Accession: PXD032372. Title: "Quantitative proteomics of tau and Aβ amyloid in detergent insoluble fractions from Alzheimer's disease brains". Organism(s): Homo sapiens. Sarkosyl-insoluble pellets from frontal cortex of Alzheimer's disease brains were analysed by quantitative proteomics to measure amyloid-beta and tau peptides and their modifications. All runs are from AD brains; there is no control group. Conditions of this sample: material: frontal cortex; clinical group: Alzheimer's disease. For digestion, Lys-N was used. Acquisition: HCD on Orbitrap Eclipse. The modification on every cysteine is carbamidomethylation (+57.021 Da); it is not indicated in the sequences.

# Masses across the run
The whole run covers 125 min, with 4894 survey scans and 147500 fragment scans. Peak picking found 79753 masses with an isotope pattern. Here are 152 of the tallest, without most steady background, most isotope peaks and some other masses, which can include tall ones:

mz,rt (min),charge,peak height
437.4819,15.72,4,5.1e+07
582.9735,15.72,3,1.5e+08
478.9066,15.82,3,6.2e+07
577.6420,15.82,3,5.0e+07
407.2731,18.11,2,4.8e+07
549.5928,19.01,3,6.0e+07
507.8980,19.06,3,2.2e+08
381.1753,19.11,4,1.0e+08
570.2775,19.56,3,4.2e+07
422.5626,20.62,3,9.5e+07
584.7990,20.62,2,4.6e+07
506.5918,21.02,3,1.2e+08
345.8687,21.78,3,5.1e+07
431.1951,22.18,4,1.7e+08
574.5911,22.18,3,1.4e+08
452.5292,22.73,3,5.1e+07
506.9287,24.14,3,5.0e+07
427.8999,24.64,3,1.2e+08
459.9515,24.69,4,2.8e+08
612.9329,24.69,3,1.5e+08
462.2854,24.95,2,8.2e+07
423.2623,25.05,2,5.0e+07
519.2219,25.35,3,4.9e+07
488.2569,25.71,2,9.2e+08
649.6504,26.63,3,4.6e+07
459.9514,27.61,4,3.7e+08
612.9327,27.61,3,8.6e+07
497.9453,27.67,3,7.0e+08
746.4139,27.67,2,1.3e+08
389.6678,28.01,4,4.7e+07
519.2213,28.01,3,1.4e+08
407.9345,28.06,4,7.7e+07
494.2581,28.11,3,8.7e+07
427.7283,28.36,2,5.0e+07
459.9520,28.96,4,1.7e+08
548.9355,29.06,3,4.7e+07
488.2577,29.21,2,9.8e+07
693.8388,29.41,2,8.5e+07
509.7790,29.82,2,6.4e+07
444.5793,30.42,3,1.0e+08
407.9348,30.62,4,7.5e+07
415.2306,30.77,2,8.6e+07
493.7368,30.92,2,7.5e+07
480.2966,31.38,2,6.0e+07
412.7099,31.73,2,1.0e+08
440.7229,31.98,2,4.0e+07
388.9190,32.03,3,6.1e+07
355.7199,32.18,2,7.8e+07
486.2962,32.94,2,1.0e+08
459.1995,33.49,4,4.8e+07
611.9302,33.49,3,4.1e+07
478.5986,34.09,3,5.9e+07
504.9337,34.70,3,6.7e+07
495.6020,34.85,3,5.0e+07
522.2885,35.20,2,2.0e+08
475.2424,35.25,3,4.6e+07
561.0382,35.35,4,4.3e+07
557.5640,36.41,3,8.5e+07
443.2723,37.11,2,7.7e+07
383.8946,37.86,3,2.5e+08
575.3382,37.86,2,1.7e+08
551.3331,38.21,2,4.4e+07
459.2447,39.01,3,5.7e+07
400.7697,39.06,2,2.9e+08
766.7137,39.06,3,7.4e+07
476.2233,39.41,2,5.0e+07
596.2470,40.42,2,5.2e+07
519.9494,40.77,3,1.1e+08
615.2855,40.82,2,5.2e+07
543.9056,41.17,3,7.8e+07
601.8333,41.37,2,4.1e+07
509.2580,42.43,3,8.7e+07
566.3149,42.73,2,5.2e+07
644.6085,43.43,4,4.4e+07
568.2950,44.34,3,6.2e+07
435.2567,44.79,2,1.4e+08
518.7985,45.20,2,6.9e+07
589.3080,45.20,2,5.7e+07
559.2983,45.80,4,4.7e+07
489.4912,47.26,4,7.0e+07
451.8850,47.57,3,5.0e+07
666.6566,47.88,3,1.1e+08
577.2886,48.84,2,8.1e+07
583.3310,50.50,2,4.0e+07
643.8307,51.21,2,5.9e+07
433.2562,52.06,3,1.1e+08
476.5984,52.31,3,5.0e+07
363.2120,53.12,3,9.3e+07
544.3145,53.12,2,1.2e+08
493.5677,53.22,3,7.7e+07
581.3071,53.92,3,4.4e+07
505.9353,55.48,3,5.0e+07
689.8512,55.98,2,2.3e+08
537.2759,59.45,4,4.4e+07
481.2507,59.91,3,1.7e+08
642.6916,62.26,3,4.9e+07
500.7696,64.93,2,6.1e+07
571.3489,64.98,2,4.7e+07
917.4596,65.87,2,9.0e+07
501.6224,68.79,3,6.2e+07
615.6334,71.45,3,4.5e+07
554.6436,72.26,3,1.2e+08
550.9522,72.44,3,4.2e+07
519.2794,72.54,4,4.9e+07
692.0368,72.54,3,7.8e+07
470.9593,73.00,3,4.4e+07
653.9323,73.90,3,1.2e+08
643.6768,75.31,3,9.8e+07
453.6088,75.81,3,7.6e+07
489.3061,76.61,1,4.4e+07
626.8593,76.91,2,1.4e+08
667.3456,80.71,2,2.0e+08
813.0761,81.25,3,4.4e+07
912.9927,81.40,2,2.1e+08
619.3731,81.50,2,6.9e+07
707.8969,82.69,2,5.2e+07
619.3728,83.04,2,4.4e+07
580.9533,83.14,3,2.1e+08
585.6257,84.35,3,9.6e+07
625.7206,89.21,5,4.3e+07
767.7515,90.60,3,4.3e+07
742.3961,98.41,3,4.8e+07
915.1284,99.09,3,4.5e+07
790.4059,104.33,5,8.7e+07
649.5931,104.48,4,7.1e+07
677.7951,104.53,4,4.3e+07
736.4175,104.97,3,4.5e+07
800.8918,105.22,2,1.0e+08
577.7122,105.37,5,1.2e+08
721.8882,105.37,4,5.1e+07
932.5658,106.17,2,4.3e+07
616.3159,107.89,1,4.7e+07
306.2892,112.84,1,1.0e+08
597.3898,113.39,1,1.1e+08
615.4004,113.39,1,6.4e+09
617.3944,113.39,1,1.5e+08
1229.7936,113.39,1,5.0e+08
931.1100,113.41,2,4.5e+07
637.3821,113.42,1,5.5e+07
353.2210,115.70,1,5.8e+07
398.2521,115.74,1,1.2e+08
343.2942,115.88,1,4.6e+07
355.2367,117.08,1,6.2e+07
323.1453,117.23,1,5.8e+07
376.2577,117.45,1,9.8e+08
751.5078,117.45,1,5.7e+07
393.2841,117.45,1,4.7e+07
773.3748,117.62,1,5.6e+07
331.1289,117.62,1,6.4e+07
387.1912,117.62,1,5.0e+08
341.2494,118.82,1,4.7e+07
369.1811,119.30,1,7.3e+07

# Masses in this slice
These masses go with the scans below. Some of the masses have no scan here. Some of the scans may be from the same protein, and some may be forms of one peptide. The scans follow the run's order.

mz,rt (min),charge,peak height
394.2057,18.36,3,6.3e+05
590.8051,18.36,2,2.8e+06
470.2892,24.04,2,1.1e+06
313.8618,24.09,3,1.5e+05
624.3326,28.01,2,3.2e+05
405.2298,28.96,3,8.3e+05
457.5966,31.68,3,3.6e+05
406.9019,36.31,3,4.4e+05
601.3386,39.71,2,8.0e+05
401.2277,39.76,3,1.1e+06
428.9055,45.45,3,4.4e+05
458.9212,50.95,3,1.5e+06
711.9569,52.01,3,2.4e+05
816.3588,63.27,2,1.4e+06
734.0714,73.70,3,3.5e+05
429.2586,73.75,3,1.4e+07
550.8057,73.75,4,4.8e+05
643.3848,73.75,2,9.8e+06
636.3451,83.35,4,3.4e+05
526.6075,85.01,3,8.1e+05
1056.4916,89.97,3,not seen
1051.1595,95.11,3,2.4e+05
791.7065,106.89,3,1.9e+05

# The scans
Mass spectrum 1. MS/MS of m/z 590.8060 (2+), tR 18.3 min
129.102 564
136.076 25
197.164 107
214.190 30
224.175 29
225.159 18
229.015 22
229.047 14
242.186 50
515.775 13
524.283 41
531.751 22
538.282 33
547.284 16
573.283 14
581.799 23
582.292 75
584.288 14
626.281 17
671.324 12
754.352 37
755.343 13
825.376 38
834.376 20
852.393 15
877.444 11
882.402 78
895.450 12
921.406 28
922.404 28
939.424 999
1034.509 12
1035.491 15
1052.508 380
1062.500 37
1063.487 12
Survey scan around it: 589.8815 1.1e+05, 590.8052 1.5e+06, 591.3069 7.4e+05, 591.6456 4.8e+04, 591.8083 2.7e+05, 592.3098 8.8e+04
Suggested sequence: KIGGAQNRSYS
Match probability: 0.99
From: Macrophage migration inhibitory factor (MIF, P14174)
Peak annotations:
129.102 564 none
136.076 25 imm. Y
197.164 107 none
214.190 30 a2
224.175 29 b2-H2O
225.159 18 b2-NH3
229.015 22 none
229.047 14 none
242.186 50 b2
515.775 13 none
524.283 41 none
531.751 22 none
538.282 33 b10++
547.284 16 none
573.283 14 none
581.799 23 precursor-H2O++
582.292 75 precursor-NH3++
584.288 14 none
626.281 17 y5
671.324 12 none
754.352 37 y6
755.343 13 none
825.376 38 y7
834.376 20 none
852.393 15 none
877.444 11 none
882.402 78 y8
895.450 12 none
921.406 28 y9-H2O
922.404 28 y9-NH3
939.424 999 y9
1034.509 12 y10-H2O
1035.491 15 y10-NH3
1052.508 380 y10
1062.500 37 none
1063.487 12 none

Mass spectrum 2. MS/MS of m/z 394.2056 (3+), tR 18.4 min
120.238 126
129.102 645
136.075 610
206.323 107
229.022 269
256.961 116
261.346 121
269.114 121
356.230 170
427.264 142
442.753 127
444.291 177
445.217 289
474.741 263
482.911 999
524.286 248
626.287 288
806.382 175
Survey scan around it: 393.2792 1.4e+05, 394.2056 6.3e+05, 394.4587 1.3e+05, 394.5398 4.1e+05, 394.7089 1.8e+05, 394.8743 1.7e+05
Suggested sequence: KIGGAQNRSYS
Match probability: 0.90
From: Macrophage migration inhibitory factor (MIF, P14174)
Peak annotations:
120.238 126 none
129.102 645 none
136.075 610 imm. Y
206.323 107 none
229.022 269 none
256.961 116 none
261.346 121 none
269.114 121 y2
356.230 170 b4
427.264 142 b5
442.753 127 none
444.291 177 none
445.217 289 none
474.741 263 none
482.911 999 none
524.286 248 none
626.287 288 y5
806.382 175 none

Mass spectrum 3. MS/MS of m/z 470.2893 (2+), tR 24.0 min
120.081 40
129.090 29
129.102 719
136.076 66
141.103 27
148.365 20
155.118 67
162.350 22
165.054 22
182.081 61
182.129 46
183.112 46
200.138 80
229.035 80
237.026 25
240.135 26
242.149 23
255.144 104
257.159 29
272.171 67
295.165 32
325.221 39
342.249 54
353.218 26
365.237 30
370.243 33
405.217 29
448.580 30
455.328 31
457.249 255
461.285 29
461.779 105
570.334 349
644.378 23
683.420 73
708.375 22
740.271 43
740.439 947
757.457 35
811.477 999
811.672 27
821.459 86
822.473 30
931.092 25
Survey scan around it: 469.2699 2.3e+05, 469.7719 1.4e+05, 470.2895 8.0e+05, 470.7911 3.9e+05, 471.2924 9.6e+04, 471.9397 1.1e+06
Suggested sequence: KAGLLGQPR
Match probability: 0.99
From: Mitochondrial import inner membrane translocase subunit Tim9 (TIMM9, Q9Y5J7)
Peak annotations:
120.081 40 none
129.090 29 none
129.102 719 none
136.076 66 none
141.103 27 none
148.365 20 none
155.118 67 none
162.350 22 none
165.054 22 none
182.081 61 none
182.129 46 b2-H2O
183.112 46 b2-NH3
200.138 80 b2
229.035 80 none
237.026 25 none
240.135 26 b3-NH3
242.149 23 internal AGL
255.144 104 y2-NH3
257.159 29 b3
272.171 67 y2
295.165 32 none
325.221 39 none
342.249 54 a4
353.218 26 b4-NH3
365.237 30 none
370.243 33 b4
405.217 29 none
448.580 30 none
455.328 31 none
457.249 255 y4
461.285 29 precursor-H2O++
461.779 105 precursor-NH3++
570.334 349 y5
644.378 23 none
683.420 73 y6
708.375 22 none
740.271 43 none
740.439 947 y7
757.457 35 none
811.477 999 y8
811.672 27 none
821.459 86 none
822.473 30 none
931.092 25 none

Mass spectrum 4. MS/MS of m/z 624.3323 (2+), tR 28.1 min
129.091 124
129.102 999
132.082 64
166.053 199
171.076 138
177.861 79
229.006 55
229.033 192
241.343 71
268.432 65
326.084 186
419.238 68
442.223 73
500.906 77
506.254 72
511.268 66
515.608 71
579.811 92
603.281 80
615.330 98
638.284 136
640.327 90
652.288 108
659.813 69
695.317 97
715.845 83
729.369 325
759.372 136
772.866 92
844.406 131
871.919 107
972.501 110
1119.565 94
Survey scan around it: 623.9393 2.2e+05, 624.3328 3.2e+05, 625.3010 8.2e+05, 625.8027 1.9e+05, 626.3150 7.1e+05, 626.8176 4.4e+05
Suggested sequence: KFKDPLKDGEA
Match probability: 0.99
From: V-type proton ATPase catalytic subunit A (ATP6V1A, P38606)
Peak annotations:
129.091 124 none
129.102 999 none
132.082 64 none
166.053 199 none
171.076 138 none
177.861 79 none
229.006 55 none
229.033 192 none
241.343 71 none
268.432 65 none
326.084 186 none
419.238 68 none
442.223 73 none
500.906 77 none
506.254 72 none
511.268 66 none
515.608 71 none
579.811 92 b10++
603.281 80 none
615.330 98 precursor-H2O++
638.284 136 none
640.327 90 none
652.288 108 none
659.813 69 none
695.317 97 none
715.845 83 none
729.369 325 y7
759.372 136 none
772.866 92 none
844.406 131 y8
871.919 107 none
972.501 110 y9
1119.565 94 y10

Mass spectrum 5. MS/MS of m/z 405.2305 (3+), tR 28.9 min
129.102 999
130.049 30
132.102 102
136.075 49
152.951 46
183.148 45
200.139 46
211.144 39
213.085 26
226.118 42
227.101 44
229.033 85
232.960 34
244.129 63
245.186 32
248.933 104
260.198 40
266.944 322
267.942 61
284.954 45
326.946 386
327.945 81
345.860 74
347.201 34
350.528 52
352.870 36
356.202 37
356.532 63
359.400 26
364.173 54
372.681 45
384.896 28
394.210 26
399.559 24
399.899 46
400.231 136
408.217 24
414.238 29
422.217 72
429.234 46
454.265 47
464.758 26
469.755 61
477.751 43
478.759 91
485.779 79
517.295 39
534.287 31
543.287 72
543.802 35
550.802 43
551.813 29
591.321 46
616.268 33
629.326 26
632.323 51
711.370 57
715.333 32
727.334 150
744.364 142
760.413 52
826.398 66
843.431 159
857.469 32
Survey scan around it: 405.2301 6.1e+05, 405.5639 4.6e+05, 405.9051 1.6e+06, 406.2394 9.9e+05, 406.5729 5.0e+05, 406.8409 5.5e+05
Suggested sequence: KDPLKDGEAKI
Match probability: 0.90
From: V-type proton ATPase catalytic subunit A (ATP6V1A, P38606)
Peak annotations:
129.102 999 none
130.049 30 none
132.102 102 y1
136.075 49 none
152.951 46 none
183.148 45 none
200.139 46 none
211.144 39 none
213.085 26 none
226.118 42 b2-H2O
227.101 44 b2-NH3
229.033 85 none
232.960 34 none
244.129 63 b2
245.186 32 none
248.933 104 none
260.198 40 y2
266.944 322 none
267.942 61 none
284.954 45 none
326.946 386 none
327.945 81 none
345.860 74 none
347.201 34 none
350.528 52 none
352.870 36 none
356.202 37 none
356.532 63 none
359.400 26 none
364.173 54 none
372.681 45 none
384.896 28 none
394.210 26 none
399.559 24 precursor-NH3+++
399.899 46 none
400.231 136 none
408.217 24 none
414.238 29 none
422.217 72 none
429.234 46 none
454.265 47 b4
464.758 26 none
469.755 61 none
477.751 43 b9++
478.759 91 none
485.779 79 y9++
517.295 39 y5
534.287 31 y10-H2O++
543.287 72 y10++
543.802 35 none
550.802 43 none
551.813 29 none
591.321 46 none
616.268 33 none
629.326 26 none
632.323 51 y6
711.370 57 none
715.333 32 none
727.334 150 none
744.364 142 none
760.413 52 y7
826.398 66 none
843.431 159 none
857.469 32 none

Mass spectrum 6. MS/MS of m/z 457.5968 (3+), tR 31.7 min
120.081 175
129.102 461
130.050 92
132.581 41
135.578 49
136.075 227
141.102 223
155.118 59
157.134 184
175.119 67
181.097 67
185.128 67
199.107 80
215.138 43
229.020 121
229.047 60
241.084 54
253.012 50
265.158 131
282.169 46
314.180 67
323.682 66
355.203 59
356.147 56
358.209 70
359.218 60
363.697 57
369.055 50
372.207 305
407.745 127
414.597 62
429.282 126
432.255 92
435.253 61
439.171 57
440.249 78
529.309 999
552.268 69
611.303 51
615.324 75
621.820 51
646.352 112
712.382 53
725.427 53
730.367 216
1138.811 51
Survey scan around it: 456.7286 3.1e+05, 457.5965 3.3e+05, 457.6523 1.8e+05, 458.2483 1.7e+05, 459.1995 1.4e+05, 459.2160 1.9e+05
Suggested sequence: KKYEPPVPTRVG
Match probability: 0.90
From: 26S proteasome regulatory subunit 4 (PSMC1, P62191)
Peak annotations:
120.081 175 none
129.102 461 b2++
130.050 92 none
132.581 41 none
135.578 49 none
136.075 227 imm. Y
141.102 223 none
155.118 59 none
157.134 184 none
175.119 67 none
181.097 67 internal PT-H2O
185.128 67 none
199.107 80 internal PT
215.138 43 none
229.020 121 none
229.047 60 none
241.084 54 none
253.012 50 none
265.158 131 y5++
282.169 46 none
314.180 67 y3-NH3
323.682 66 b5++
355.203 59 none
356.147 56 none
358.209 70 none
359.218 60 none
363.697 57 b6-NH3++
369.055 50 none
372.207 305 b6++
407.745 127 none
414.597 62 none
429.282 126 none
432.255 92 y4
435.253 61 none
439.171 57 none
440.249 78 none
529.309 999 y5
552.268 69 none
611.303 51 none
615.324 75 none
621.820 51 none
646.352 112 b5
712.382 53 none
725.427 53 y7
730.367 216 none
1138.811 51 none

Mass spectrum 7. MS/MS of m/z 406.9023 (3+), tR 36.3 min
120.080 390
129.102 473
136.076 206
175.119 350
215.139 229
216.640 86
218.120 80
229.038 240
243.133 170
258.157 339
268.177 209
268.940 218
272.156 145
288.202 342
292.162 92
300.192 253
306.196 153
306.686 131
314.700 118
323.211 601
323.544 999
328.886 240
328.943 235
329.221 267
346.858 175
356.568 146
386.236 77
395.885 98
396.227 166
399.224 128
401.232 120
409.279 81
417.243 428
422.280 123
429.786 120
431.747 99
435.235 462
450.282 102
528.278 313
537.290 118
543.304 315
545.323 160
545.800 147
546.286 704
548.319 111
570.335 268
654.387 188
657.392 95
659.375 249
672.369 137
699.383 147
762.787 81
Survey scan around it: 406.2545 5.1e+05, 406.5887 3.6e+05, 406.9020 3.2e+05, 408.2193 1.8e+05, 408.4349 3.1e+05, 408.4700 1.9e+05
Suggested sequence: KRFQLEELR
Match probability: 0.99
From: Ataxin-2-like protein (ATXN2L, Q8WWM7)
Peak annotations:
120.080 390 imm. F
129.102 473 none
136.076 206 none
175.119 350 y1
215.139 229 none
216.640 86 b3++
218.120 80 none
229.038 240 none
243.133 170 none
258.157 339 none
268.177 209 b2-NH3
268.940 218 none
272.156 145 b4-NH3++
288.202 342 y2
292.162 92 none
300.192 253 none
306.196 153 none
306.686 131 none
314.700 118 none
323.211 601 none
323.544 999 none
328.886 240 none
328.943 235 none
329.221 267 none
346.858 175 none
356.568 146 none
386.236 77 none
395.885 98 none
396.227 166 none
399.224 128 none
401.232 120 precursor-NH3+++
409.279 81 none
417.243 428 y3
422.280 123 none
429.786 120 none
431.747 99 none
435.235 462 none
450.282 102 none
528.278 313 y4-H2O
537.290 118 y8-NH3++
543.304 315 b4-NH3
545.323 160 none
545.800 147 y8++
546.286 704 y4
548.319 111 none
570.335 268 none
654.387 188 none
657.392 95 none
659.375 249 y5
672.369 137 none
699.383 147 none
762.787 81 none

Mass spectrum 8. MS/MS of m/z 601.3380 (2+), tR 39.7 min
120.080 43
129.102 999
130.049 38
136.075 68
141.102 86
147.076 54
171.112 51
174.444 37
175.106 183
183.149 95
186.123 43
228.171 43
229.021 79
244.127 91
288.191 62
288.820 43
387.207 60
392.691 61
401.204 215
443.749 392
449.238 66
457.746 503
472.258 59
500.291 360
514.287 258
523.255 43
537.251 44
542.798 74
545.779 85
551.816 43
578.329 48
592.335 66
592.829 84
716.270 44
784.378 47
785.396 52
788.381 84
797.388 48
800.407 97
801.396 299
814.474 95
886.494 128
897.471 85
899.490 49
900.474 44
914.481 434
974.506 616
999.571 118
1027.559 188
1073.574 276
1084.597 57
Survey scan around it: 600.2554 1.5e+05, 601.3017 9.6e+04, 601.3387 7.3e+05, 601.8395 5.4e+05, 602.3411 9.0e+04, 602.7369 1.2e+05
Suggested sequence: KVCARGEIIGV
Match probability: 0.99
From: Inorganic pyrophosphatase (PPA1, Q15181)
Peak annotations:
120.080 43 none
129.102 999 none
130.049 38 none
136.075 68 none
141.102 86 none
147.076 54 none
171.112 51 internal IG
174.444 37 none
175.106 183 y2
183.149 95 none
186.123 43 none
228.171 43 b2
229.021 79 none
244.127 91 none
288.191 62 y3
288.820 43 none
387.207 60 none
392.691 61 b7-NH3++
401.204 215 b7++
443.749 392 none
449.238 66 b8-NH3++
457.746 503 b8++
472.258 59 none
500.291 360 none
514.287 258 b9++
523.255 43 none
537.251 44 none
542.798 74 b10++
545.779 85 none
551.816 43 none
578.329 48 none
592.335 66 precursor-H2O++
592.829 84 precursor-NH3++
716.270 44 none
784.378 47 b7-NH3
785.396 52 none
788.381 84 none
797.388 48 none
800.407 97 none
801.396 299 b7
814.474 95 y8
886.494 128 a8
897.471 85 none
899.490 49 none
900.474 44 none
914.481 434 b8
974.506 616 y9
999.571 118 a9
1027.559 188 b9
1073.574 276 y10
1084.597 57 b10

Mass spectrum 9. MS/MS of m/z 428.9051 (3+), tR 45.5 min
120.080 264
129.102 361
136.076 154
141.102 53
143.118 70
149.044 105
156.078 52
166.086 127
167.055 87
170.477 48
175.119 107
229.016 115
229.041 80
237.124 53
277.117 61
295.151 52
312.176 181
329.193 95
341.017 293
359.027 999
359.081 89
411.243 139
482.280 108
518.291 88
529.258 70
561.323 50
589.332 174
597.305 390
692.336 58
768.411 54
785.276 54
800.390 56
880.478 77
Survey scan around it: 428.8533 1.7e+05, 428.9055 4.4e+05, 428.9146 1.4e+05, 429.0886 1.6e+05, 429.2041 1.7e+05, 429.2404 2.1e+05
Suggested sequence: KFELAVDAVHR
Match probability: 0.99
From: Ataxin-2-like protein (ATXN2L, Q8WWM7)
Peak annotations:
120.080 264 imm. F
129.102 361 none
136.076 154 none
141.102 53 none
143.118 70 none
149.044 105 none
156.078 52 none
166.086 127 none
167.055 87 none
170.477 48 none
175.119 107 y1
229.016 115 none
229.041 80 none
237.124 53 none
277.117 61 none
295.151 52 y2-NH3
312.176 181 y2
329.193 95 none
341.017 293 none
359.027 999 none
359.081 89 none
411.243 139 y3
482.280 108 y4
518.291 88 b4
529.258 70 none
561.323 50 none
589.332 174 b5
597.305 390 y5
692.336 58 none
768.411 54 none
785.276 54 none
800.390 56 none
880.478 77 none

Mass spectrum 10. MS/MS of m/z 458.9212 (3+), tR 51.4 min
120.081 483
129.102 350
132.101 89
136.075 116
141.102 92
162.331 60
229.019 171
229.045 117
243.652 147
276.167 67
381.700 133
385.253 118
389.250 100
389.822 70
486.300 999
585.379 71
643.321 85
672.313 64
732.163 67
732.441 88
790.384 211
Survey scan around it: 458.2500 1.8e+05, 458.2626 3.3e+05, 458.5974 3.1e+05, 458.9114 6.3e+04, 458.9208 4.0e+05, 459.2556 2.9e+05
Suggested sequence: KHFTEFVPLRT
Match probability: 0.99
From: V-type proton ATPase catalytic subunit A (ATP6V1A, P38606)
Peak annotations:
120.081 483 imm. F
129.102 350 none
132.101 89 none
136.075 116 none
141.102 92 none
162.331 60 none
229.019 171 none
229.045 117 none
243.652 147 y4++
276.167 67 y2
381.700 133 none
385.253 118 none
389.250 100 y3
389.822 70 none
486.300 999 y4
585.379 71 y5
643.321 85 b5
672.313 64 none
732.163 67 none
732.441 88 y6
790.384 211 b6

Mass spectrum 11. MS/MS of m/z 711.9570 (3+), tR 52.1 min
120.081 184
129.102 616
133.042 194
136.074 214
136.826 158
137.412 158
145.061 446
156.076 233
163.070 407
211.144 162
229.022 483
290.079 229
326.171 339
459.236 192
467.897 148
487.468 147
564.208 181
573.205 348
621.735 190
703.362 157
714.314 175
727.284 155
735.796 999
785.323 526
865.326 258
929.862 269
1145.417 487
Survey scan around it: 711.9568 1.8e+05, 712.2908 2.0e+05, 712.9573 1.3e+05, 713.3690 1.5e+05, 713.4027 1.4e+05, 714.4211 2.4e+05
Suggested sequence: KHTGCCGDNDPIDVCEIGS
Match probability: 0.90
From: Inorganic pyrophosphatase (PPA1, Q15181)
Peak annotations:
120.081 184 none
129.102 616 none
133.042 194 imm. C(cam)
136.074 214 none
136.826 158 none
137.412 158 none
145.061 446 y2-H2O
156.076 233 none
163.070 407 y2
211.144 162 internal PI
229.022 483 none
290.079 229 internal CE
326.171 339 internal DPI
459.236 192 none
467.897 148 none
487.468 147 none
564.208 181 b10-H2O++
573.205 348 b10++
621.735 190 b11++
703.362 157 none
714.314 175 internal PIDVCE
727.284 155 b13-NH3++
735.796 999 b13++
785.323 526 b14++
865.326 258 b15++
929.862 269 b16++
1145.417 487 b10

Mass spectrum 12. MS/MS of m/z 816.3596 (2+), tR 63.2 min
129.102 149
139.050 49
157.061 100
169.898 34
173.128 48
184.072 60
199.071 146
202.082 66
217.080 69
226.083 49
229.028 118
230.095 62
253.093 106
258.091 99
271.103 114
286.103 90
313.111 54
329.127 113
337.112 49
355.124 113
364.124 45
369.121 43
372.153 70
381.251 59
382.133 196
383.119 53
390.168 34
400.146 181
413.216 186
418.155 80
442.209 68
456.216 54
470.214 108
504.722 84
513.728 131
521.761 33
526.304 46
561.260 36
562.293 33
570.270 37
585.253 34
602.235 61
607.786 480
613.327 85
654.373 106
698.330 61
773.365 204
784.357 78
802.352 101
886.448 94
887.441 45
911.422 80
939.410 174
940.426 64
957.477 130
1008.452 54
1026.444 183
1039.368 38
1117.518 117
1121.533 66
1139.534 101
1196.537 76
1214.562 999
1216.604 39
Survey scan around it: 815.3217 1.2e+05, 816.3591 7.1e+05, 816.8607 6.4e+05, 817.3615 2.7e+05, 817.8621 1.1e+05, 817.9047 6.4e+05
Suggested sequence: GGSSEPCALCSLHSIG
Match probability: 0.99
From: Macrophage migration inhibitory factor (MIF, P14174)
Peak annotations:
129.102 149 none
139.050 49 none
157.061 100 none
169.898 34 none
173.128 48 none
184.072 60 b3-H2O
199.071 146 internal SE-H2O
202.082 66 b3
217.080 69 internal SE
226.083 49 none
229.028 118 none
230.095 62 internal PC-CO
253.093 106 none
258.091 99 internal PC
271.103 114 b4-H2O
286.103 90 none
313.111 54 none
329.127 113 internal PCA
337.112 49 none
355.124 113 none
364.124 45 none
369.121 43 none
372.153 70 none
381.251 59 none
382.133 196 none
383.119 53 none
390.168 34 none
400.146 181 b5-H2O
413.216 186 y4
418.155 80 b5
442.209 68 internal PCAL
456.216 54 none
470.214 108 none
504.722 84 none
513.728 131 none
521.761 33 none
526.304 46 y5
561.260 36 none
562.293 33 none
570.270 37 none
585.253 34 none
602.235 61 none
607.786 480 y11++
613.327 85 y6
654.373 106 none
698.330 61 none
773.365 204 y7
784.357 78 none
802.352 101 none
886.448 94 y8
887.441 45 none
911.422 80 none
939.410 174 none
940.426 64 none
957.477 130 y9
1008.452 54 none
1026.444 183 none
1039.368 38 none
1117.518 117 y10
1121.533 66 none
1139.534 101 none
1196.537 76 y11-H2O
1214.562 999 y11
1216.604 39 none

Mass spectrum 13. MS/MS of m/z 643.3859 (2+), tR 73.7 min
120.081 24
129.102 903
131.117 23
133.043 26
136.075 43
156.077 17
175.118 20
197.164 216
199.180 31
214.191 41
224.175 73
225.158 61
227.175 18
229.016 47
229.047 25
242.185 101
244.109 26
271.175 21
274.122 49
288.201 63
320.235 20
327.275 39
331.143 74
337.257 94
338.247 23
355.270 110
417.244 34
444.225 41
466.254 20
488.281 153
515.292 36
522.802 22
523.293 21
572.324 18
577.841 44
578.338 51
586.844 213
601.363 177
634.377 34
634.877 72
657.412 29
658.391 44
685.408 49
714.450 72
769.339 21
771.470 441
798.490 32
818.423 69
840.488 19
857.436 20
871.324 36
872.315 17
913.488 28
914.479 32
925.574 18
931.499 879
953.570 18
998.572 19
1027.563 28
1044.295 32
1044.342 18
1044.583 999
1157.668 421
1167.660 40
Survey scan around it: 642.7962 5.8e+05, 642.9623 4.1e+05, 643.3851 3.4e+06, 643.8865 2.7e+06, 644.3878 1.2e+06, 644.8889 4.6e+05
Suggested sequence: KLLCGLLAERL
Match probability: 0.99
From: Macrophage migration inhibitory factor (MIF, P14174)
Peak annotations:
120.081 24 none
129.102 903 none
131.117 23 none
133.043 26 imm. C(cam)
136.075 43 none
156.077 17 none
175.118 20 none
197.164 216 none
199.180 31 internal LL-CO
214.191 41 a2
224.175 73 b2-H2O
225.158 61 b2-NH3
227.175 18 internal LL
229.016 47 none
229.047 25 none
242.185 101 b2
244.109 26 none
271.175 21 y2-NH3
274.122 49 internal LC
288.201 63 y2
320.235 20 none
327.275 39 a3
331.143 74 internal LCG
337.257 94 b3-H2O
338.247 23 b3-NH3
355.270 110 b3
417.244 34 y3
444.225 41 internal LLCG
466.254 20 y8++
488.281 153 y4
515.292 36 b4
522.802 22 y9++
523.293 21 none
572.324 18 b5
577.841 44 b10++
578.338 51 b10++ iso1
586.844 213 none
601.363 177 y5
634.377 34 precursor-H2O++
634.877 72 precursor-NH3++
657.412 29 a6
658.391 44 none
685.408 49 b6
714.450 72 y6
769.339 21 none
771.470 441 y7
798.490 32 b7
818.423 69 none
840.488 19 none
857.436 20 none
871.324 36 none
872.315 17 none
913.488 28 y8-H2O
914.479 32 y8-NH3
925.574 18 none
931.499 879 y8
953.570 18 none
998.572 19 b9
1027.563 28 y9-NH3
1044.295 32 none
1044.342 18 none
1044.583 999 y9
1157.668 421 y10
1167.660 40 none

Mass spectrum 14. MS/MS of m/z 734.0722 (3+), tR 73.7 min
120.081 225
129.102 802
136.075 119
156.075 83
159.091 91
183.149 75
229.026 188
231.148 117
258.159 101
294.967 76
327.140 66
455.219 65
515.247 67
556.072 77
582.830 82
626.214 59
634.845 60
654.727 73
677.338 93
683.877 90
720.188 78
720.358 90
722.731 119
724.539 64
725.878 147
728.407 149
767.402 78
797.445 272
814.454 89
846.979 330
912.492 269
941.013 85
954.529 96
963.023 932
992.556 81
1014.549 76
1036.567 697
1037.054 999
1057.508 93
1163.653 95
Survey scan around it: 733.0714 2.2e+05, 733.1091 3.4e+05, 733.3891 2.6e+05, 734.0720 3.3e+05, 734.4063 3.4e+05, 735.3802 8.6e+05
Suggested sequence: KFTMVQVWPVRQVRPVTE
Match probability: 0.90
From: V-type proton ATPase catalytic subunit A (ATP6V1A, P38606)
Peak annotations:
120.081 225 imm. F
129.102 802 none
136.075 119 none
156.075 83 none
159.091 91 imm. W
183.149 75 none
229.026 188 none
231.148 117 none
258.159 101 b2-H2O
294.967 76 none
327.140 66 none
455.219 65 none
515.247 67 none
556.072 77 none
582.830 82 none
626.214 59 none
634.845 60 none
654.727 73 none
677.338 93 none
683.877 90 y11++
720.188 78 none
720.358 90 none
722.731 119 none
724.539 64 none
725.878 147 none
728.407 149 precursor-NH3+++
767.402 78 none
797.445 272 y13++
814.454 89 none
846.979 330 y14++
912.492 269 y15++
941.013 85 none
954.529 96 y16-NH3++
963.023 932 y16++
992.556 81 none
1014.549 76 none
1036.567 697 y17++
1037.054 999 none
1057.508 93 none
1163.653 95 y10-NH3

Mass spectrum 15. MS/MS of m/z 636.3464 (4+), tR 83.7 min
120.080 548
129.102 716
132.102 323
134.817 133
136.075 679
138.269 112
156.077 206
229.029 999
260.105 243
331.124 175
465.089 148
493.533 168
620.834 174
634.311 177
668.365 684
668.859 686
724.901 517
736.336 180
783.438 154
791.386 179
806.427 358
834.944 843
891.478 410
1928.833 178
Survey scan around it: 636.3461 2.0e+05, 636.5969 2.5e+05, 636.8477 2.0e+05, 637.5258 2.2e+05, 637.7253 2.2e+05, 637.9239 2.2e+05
Suggested sequence: KNLRVGSHITGGDIYGIVSENSLI
Match probability: 0.90
From: V-type proton ATPase catalytic subunit A (ATP6V1A, P38606)
Peak annotations:
120.080 548 none
129.102 716 none
132.102 323 y1
134.817 133 none
136.075 679 imm. Y
138.269 112 none
156.077 206 none
229.029 999 none
260.105 243 none
331.124 175 internal SEN
465.089 148 none
493.533 168 none
620.834 174 none
634.311 177 none
668.365 684 b13++
668.859 686 none
724.901 517 b14++
736.336 180 none
783.438 154 none
791.386 179 none
806.427 358 b15++
834.944 843 b16++
891.478 410 b17++
1928.833 178 none

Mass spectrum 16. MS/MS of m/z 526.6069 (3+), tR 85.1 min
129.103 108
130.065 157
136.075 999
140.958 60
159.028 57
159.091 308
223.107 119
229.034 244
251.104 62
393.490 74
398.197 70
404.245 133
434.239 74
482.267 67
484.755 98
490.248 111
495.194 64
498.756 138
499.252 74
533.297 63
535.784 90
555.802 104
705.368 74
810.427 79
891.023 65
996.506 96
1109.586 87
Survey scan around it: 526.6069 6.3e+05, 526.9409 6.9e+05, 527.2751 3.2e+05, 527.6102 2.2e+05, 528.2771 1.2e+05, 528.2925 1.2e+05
Suggested sequence: KHFPSVNWLISYS
Match probability: 0.90
From: V-type proton ATPase catalytic subunit A (ATP6V1A, P38606)
Peak annotations:
129.103 108 none
130.065 157 none
136.075 999 imm. Y
140.958 60 none
159.028 57 none
159.091 308 imm. W
223.107 119 none
229.034 244 none
251.104 62 y2-H2O
393.490 74 none
398.197 70 none
404.245 133 none
434.239 74 none
482.267 67 none
484.755 98 none
490.248 111 b8-NH3++
495.194 64 none
498.756 138 b8++
499.252 74 none
533.297 63 none
535.784 90 none
555.802 104 none
705.368 74 none
810.427 79 b7
891.023 65 none
996.506 96 b8
1109.586 87 b9

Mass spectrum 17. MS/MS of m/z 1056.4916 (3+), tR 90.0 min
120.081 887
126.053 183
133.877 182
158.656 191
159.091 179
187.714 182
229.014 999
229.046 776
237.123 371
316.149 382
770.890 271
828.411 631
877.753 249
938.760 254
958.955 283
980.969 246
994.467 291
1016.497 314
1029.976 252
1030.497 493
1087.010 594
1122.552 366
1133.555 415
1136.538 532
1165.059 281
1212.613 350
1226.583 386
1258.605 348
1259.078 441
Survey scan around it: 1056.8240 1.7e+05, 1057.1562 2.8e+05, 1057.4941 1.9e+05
Suggested sequence: RISPDRVYINYYDM(ox)NAANVGWNNSTFA
Match probability: 0.90
From: Macrophage migration inhibitory factor (MIF, P14174)
Peak annotations:
120.081 887 imm. F
126.053 183 none
133.877 182 none
158.656 191 none
159.091 179 imm. W
187.714 182 none
229.014 999 none
229.046 776 none
237.123 371 y2
316.149 382 none
770.890 271 b12++
828.411 631 b13++
877.753 249 none
938.760 254 none
958.955 283 b15++
980.969 246 none
994.467 291 b16++
1016.497 314 none
1029.976 252 b17++
1030.497 493 none
1087.010 594 b18++
1122.552 366 none
1133.555 415 none
1136.538 532 b19++
1165.059 281 b20++
1212.613 350 none
1226.583 386 none
1258.605 348 none
1259.078 441 none

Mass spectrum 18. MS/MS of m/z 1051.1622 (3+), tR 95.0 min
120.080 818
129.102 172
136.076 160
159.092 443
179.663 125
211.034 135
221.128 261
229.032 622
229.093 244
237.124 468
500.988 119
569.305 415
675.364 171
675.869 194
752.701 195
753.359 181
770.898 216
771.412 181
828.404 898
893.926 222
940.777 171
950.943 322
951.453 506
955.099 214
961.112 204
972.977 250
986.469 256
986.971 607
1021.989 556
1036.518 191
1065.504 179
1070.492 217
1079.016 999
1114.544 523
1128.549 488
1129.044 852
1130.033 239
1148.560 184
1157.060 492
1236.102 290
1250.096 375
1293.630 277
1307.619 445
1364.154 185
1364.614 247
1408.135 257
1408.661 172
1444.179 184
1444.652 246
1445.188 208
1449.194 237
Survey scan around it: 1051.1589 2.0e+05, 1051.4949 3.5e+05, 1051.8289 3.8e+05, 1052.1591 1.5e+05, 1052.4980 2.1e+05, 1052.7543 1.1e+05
Compared with scan 17, the neutral mass is about 15.99 Da lighter. Shared peaks include that scan's b12++, b13++ and y2. Moved by the same mass, divided by the ion's charge: scan 17's b15++ to 950.94, b16++ to 986.47, b17++ to 1021.99, b18++ to 1079.02, b19++ to 1128.55.
Suggested sequence: RISPDRVYINYYDMNAANVGWNNSTFA
Match probability: 0.99
From: Macrophage migration inhibitory factor (MIF, P14174)
Peak annotations:
120.080 818 imm. F
129.102 172 none
136.076 160 imm. Y
159.092 443 imm. W
179.663 125 none
211.034 135 none
221.128 261 none
229.032 622 none
229.093 244 internal NN
237.124 468 y2
500.988 119 none
569.305 415 b5
675.364 171 none
675.869 194 none
752.701 195 none
753.359 181 none
770.898 216 b12++
771.412 181 none
828.404 898 b13++
893.926 222 b14++
940.777 171 none
950.943 322 b15++
951.453 506 none
955.099 214 none
961.112 204 none
972.977 250 none
986.469 256 b16++
986.971 607 none
1021.989 556 b17++
1036.518 191 none
1065.504 179 none
1070.492 217 b18-NH3++
1079.016 999 b18++
1114.544 523 none
1128.549 488 b19++
1129.044 852 b19++ iso1
1130.033 239 none
1148.560 184 b20-NH3++
1157.060 492 b20++
1236.102 290 none
1250.096 375 b21++
1293.630 277 none
1307.619 445 none
1364.154 185 b23++
1364.614 247 none
1408.135 257 none
1408.661 172 none
1444.179 184 none
1444.652 246 none
1445.188 208 none
1449.194 237 b25-H2O++

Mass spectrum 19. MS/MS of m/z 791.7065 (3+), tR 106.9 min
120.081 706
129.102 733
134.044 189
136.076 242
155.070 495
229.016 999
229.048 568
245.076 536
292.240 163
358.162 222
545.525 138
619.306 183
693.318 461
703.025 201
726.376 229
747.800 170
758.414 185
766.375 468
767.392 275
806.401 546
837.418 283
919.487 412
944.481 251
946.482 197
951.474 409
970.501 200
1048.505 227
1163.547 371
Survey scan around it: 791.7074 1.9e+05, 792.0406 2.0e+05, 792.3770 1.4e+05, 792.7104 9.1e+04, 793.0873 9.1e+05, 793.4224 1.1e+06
Suggested sequence: KSDYAQLLEDMQNAFRSLED
Match probability: 0.90
From: V-type proton ATPase catalytic subunit A (ATP6V1A, P38606)
Peak annotations:
120.081 706 imm. F
129.102 733 none
134.044 189 y1
136.076 242 imm. Y
155.070 495 none
229.016 999 none
229.048 568 none
245.076 536 y2-H2O
292.240 163 none
358.162 222 y3-H2O
545.525 138 none
619.306 183 y5
693.318 461 b6
703.025 201 none
726.376 229 none
747.800 170 none
758.414 185 none
766.375 468 y6
767.392 275 none
806.401 546 b7
837.418 283 y7
919.487 412 b8
944.481 251 none
946.482 197 none
951.474 409 none
970.501 200 none
1048.505 227 none
1163.547 371 b10

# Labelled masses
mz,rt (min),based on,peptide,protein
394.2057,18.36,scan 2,KIGGAQNRSYS,MIF
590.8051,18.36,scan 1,KIGGAQNRSYS,MIF
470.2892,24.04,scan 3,KAGLLGQPR,TIMM9
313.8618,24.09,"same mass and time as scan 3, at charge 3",KAGLLGQPR,TIMM9
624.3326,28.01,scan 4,KFKDPLKDGEA,ATP6V1A
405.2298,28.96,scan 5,KDPLKDGEAKI,ATP6V1A
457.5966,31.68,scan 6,KKYEPPVPTRVG,PSMC1
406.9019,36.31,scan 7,KRFQLEELR,ATXN2L
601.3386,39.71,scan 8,KVCARGEIIGV,PPA1
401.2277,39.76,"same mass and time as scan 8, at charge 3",KVCARGEIIGV,PPA1
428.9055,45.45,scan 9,KFELAVDAVHR,ATXN2L
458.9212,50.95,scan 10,KHFTEFVPLRT,ATP6V1A
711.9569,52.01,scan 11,KHTGCCGDNDPIDVCEIGS,PPA1
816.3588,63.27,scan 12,GGSSEPCALCSLHSIG,MIF
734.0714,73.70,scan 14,KFTMVQVWPVRQVRPVTE,ATP6V1A
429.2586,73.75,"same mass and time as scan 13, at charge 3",KLLCGLLAERL,MIF
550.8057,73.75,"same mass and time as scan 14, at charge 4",KFTMVQVWPVRQVRPVTE,ATP6V1A
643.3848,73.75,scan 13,KLLCGLLAERL,MIF
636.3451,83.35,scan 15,KNLRVGSHITGGDIYGIVSENSLI,ATP6V1A
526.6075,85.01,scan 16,KHFPSVNWLISYS,ATP6V1A
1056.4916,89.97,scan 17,RISPDRVYINYYDM(ox)NAANVGWNNSTFA,MIF
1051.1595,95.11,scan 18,RISPDRVYINYYDMNAANVGWNNSTFA,MIF
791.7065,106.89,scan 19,KSDYAQLLEDMQNAFRSLED,ATP6V1A

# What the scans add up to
- Scans 1, 2, 12, 13, 17 and 18: 4 peptides of Macrophage migration inhibitory factor (MIF, P14174). These scans cover residues 51-115 of its 115 residues.
- Scans 4, 5, 10, 14, 15, 16 and 19: 7 peptides of V-type proton ATPase catalytic subunit A (ATP6V1A, P38606). These scans cover residues 139-162, 202-219, 443-455, 467-477 and 585-617 of its 617 residues.
- Scans 7 and 9: 2 peptides of Ataxin-2-like protein (ATXN2L, Q8WWM7). These scans cover residues 155-165 and 538-546 of its 1075 residues.
- Scans 8 and 11: 2 peptides of Inorganic pyrophosphatase (PPA1, Q15181). These scans cover residues 109-138 of its 289 residues.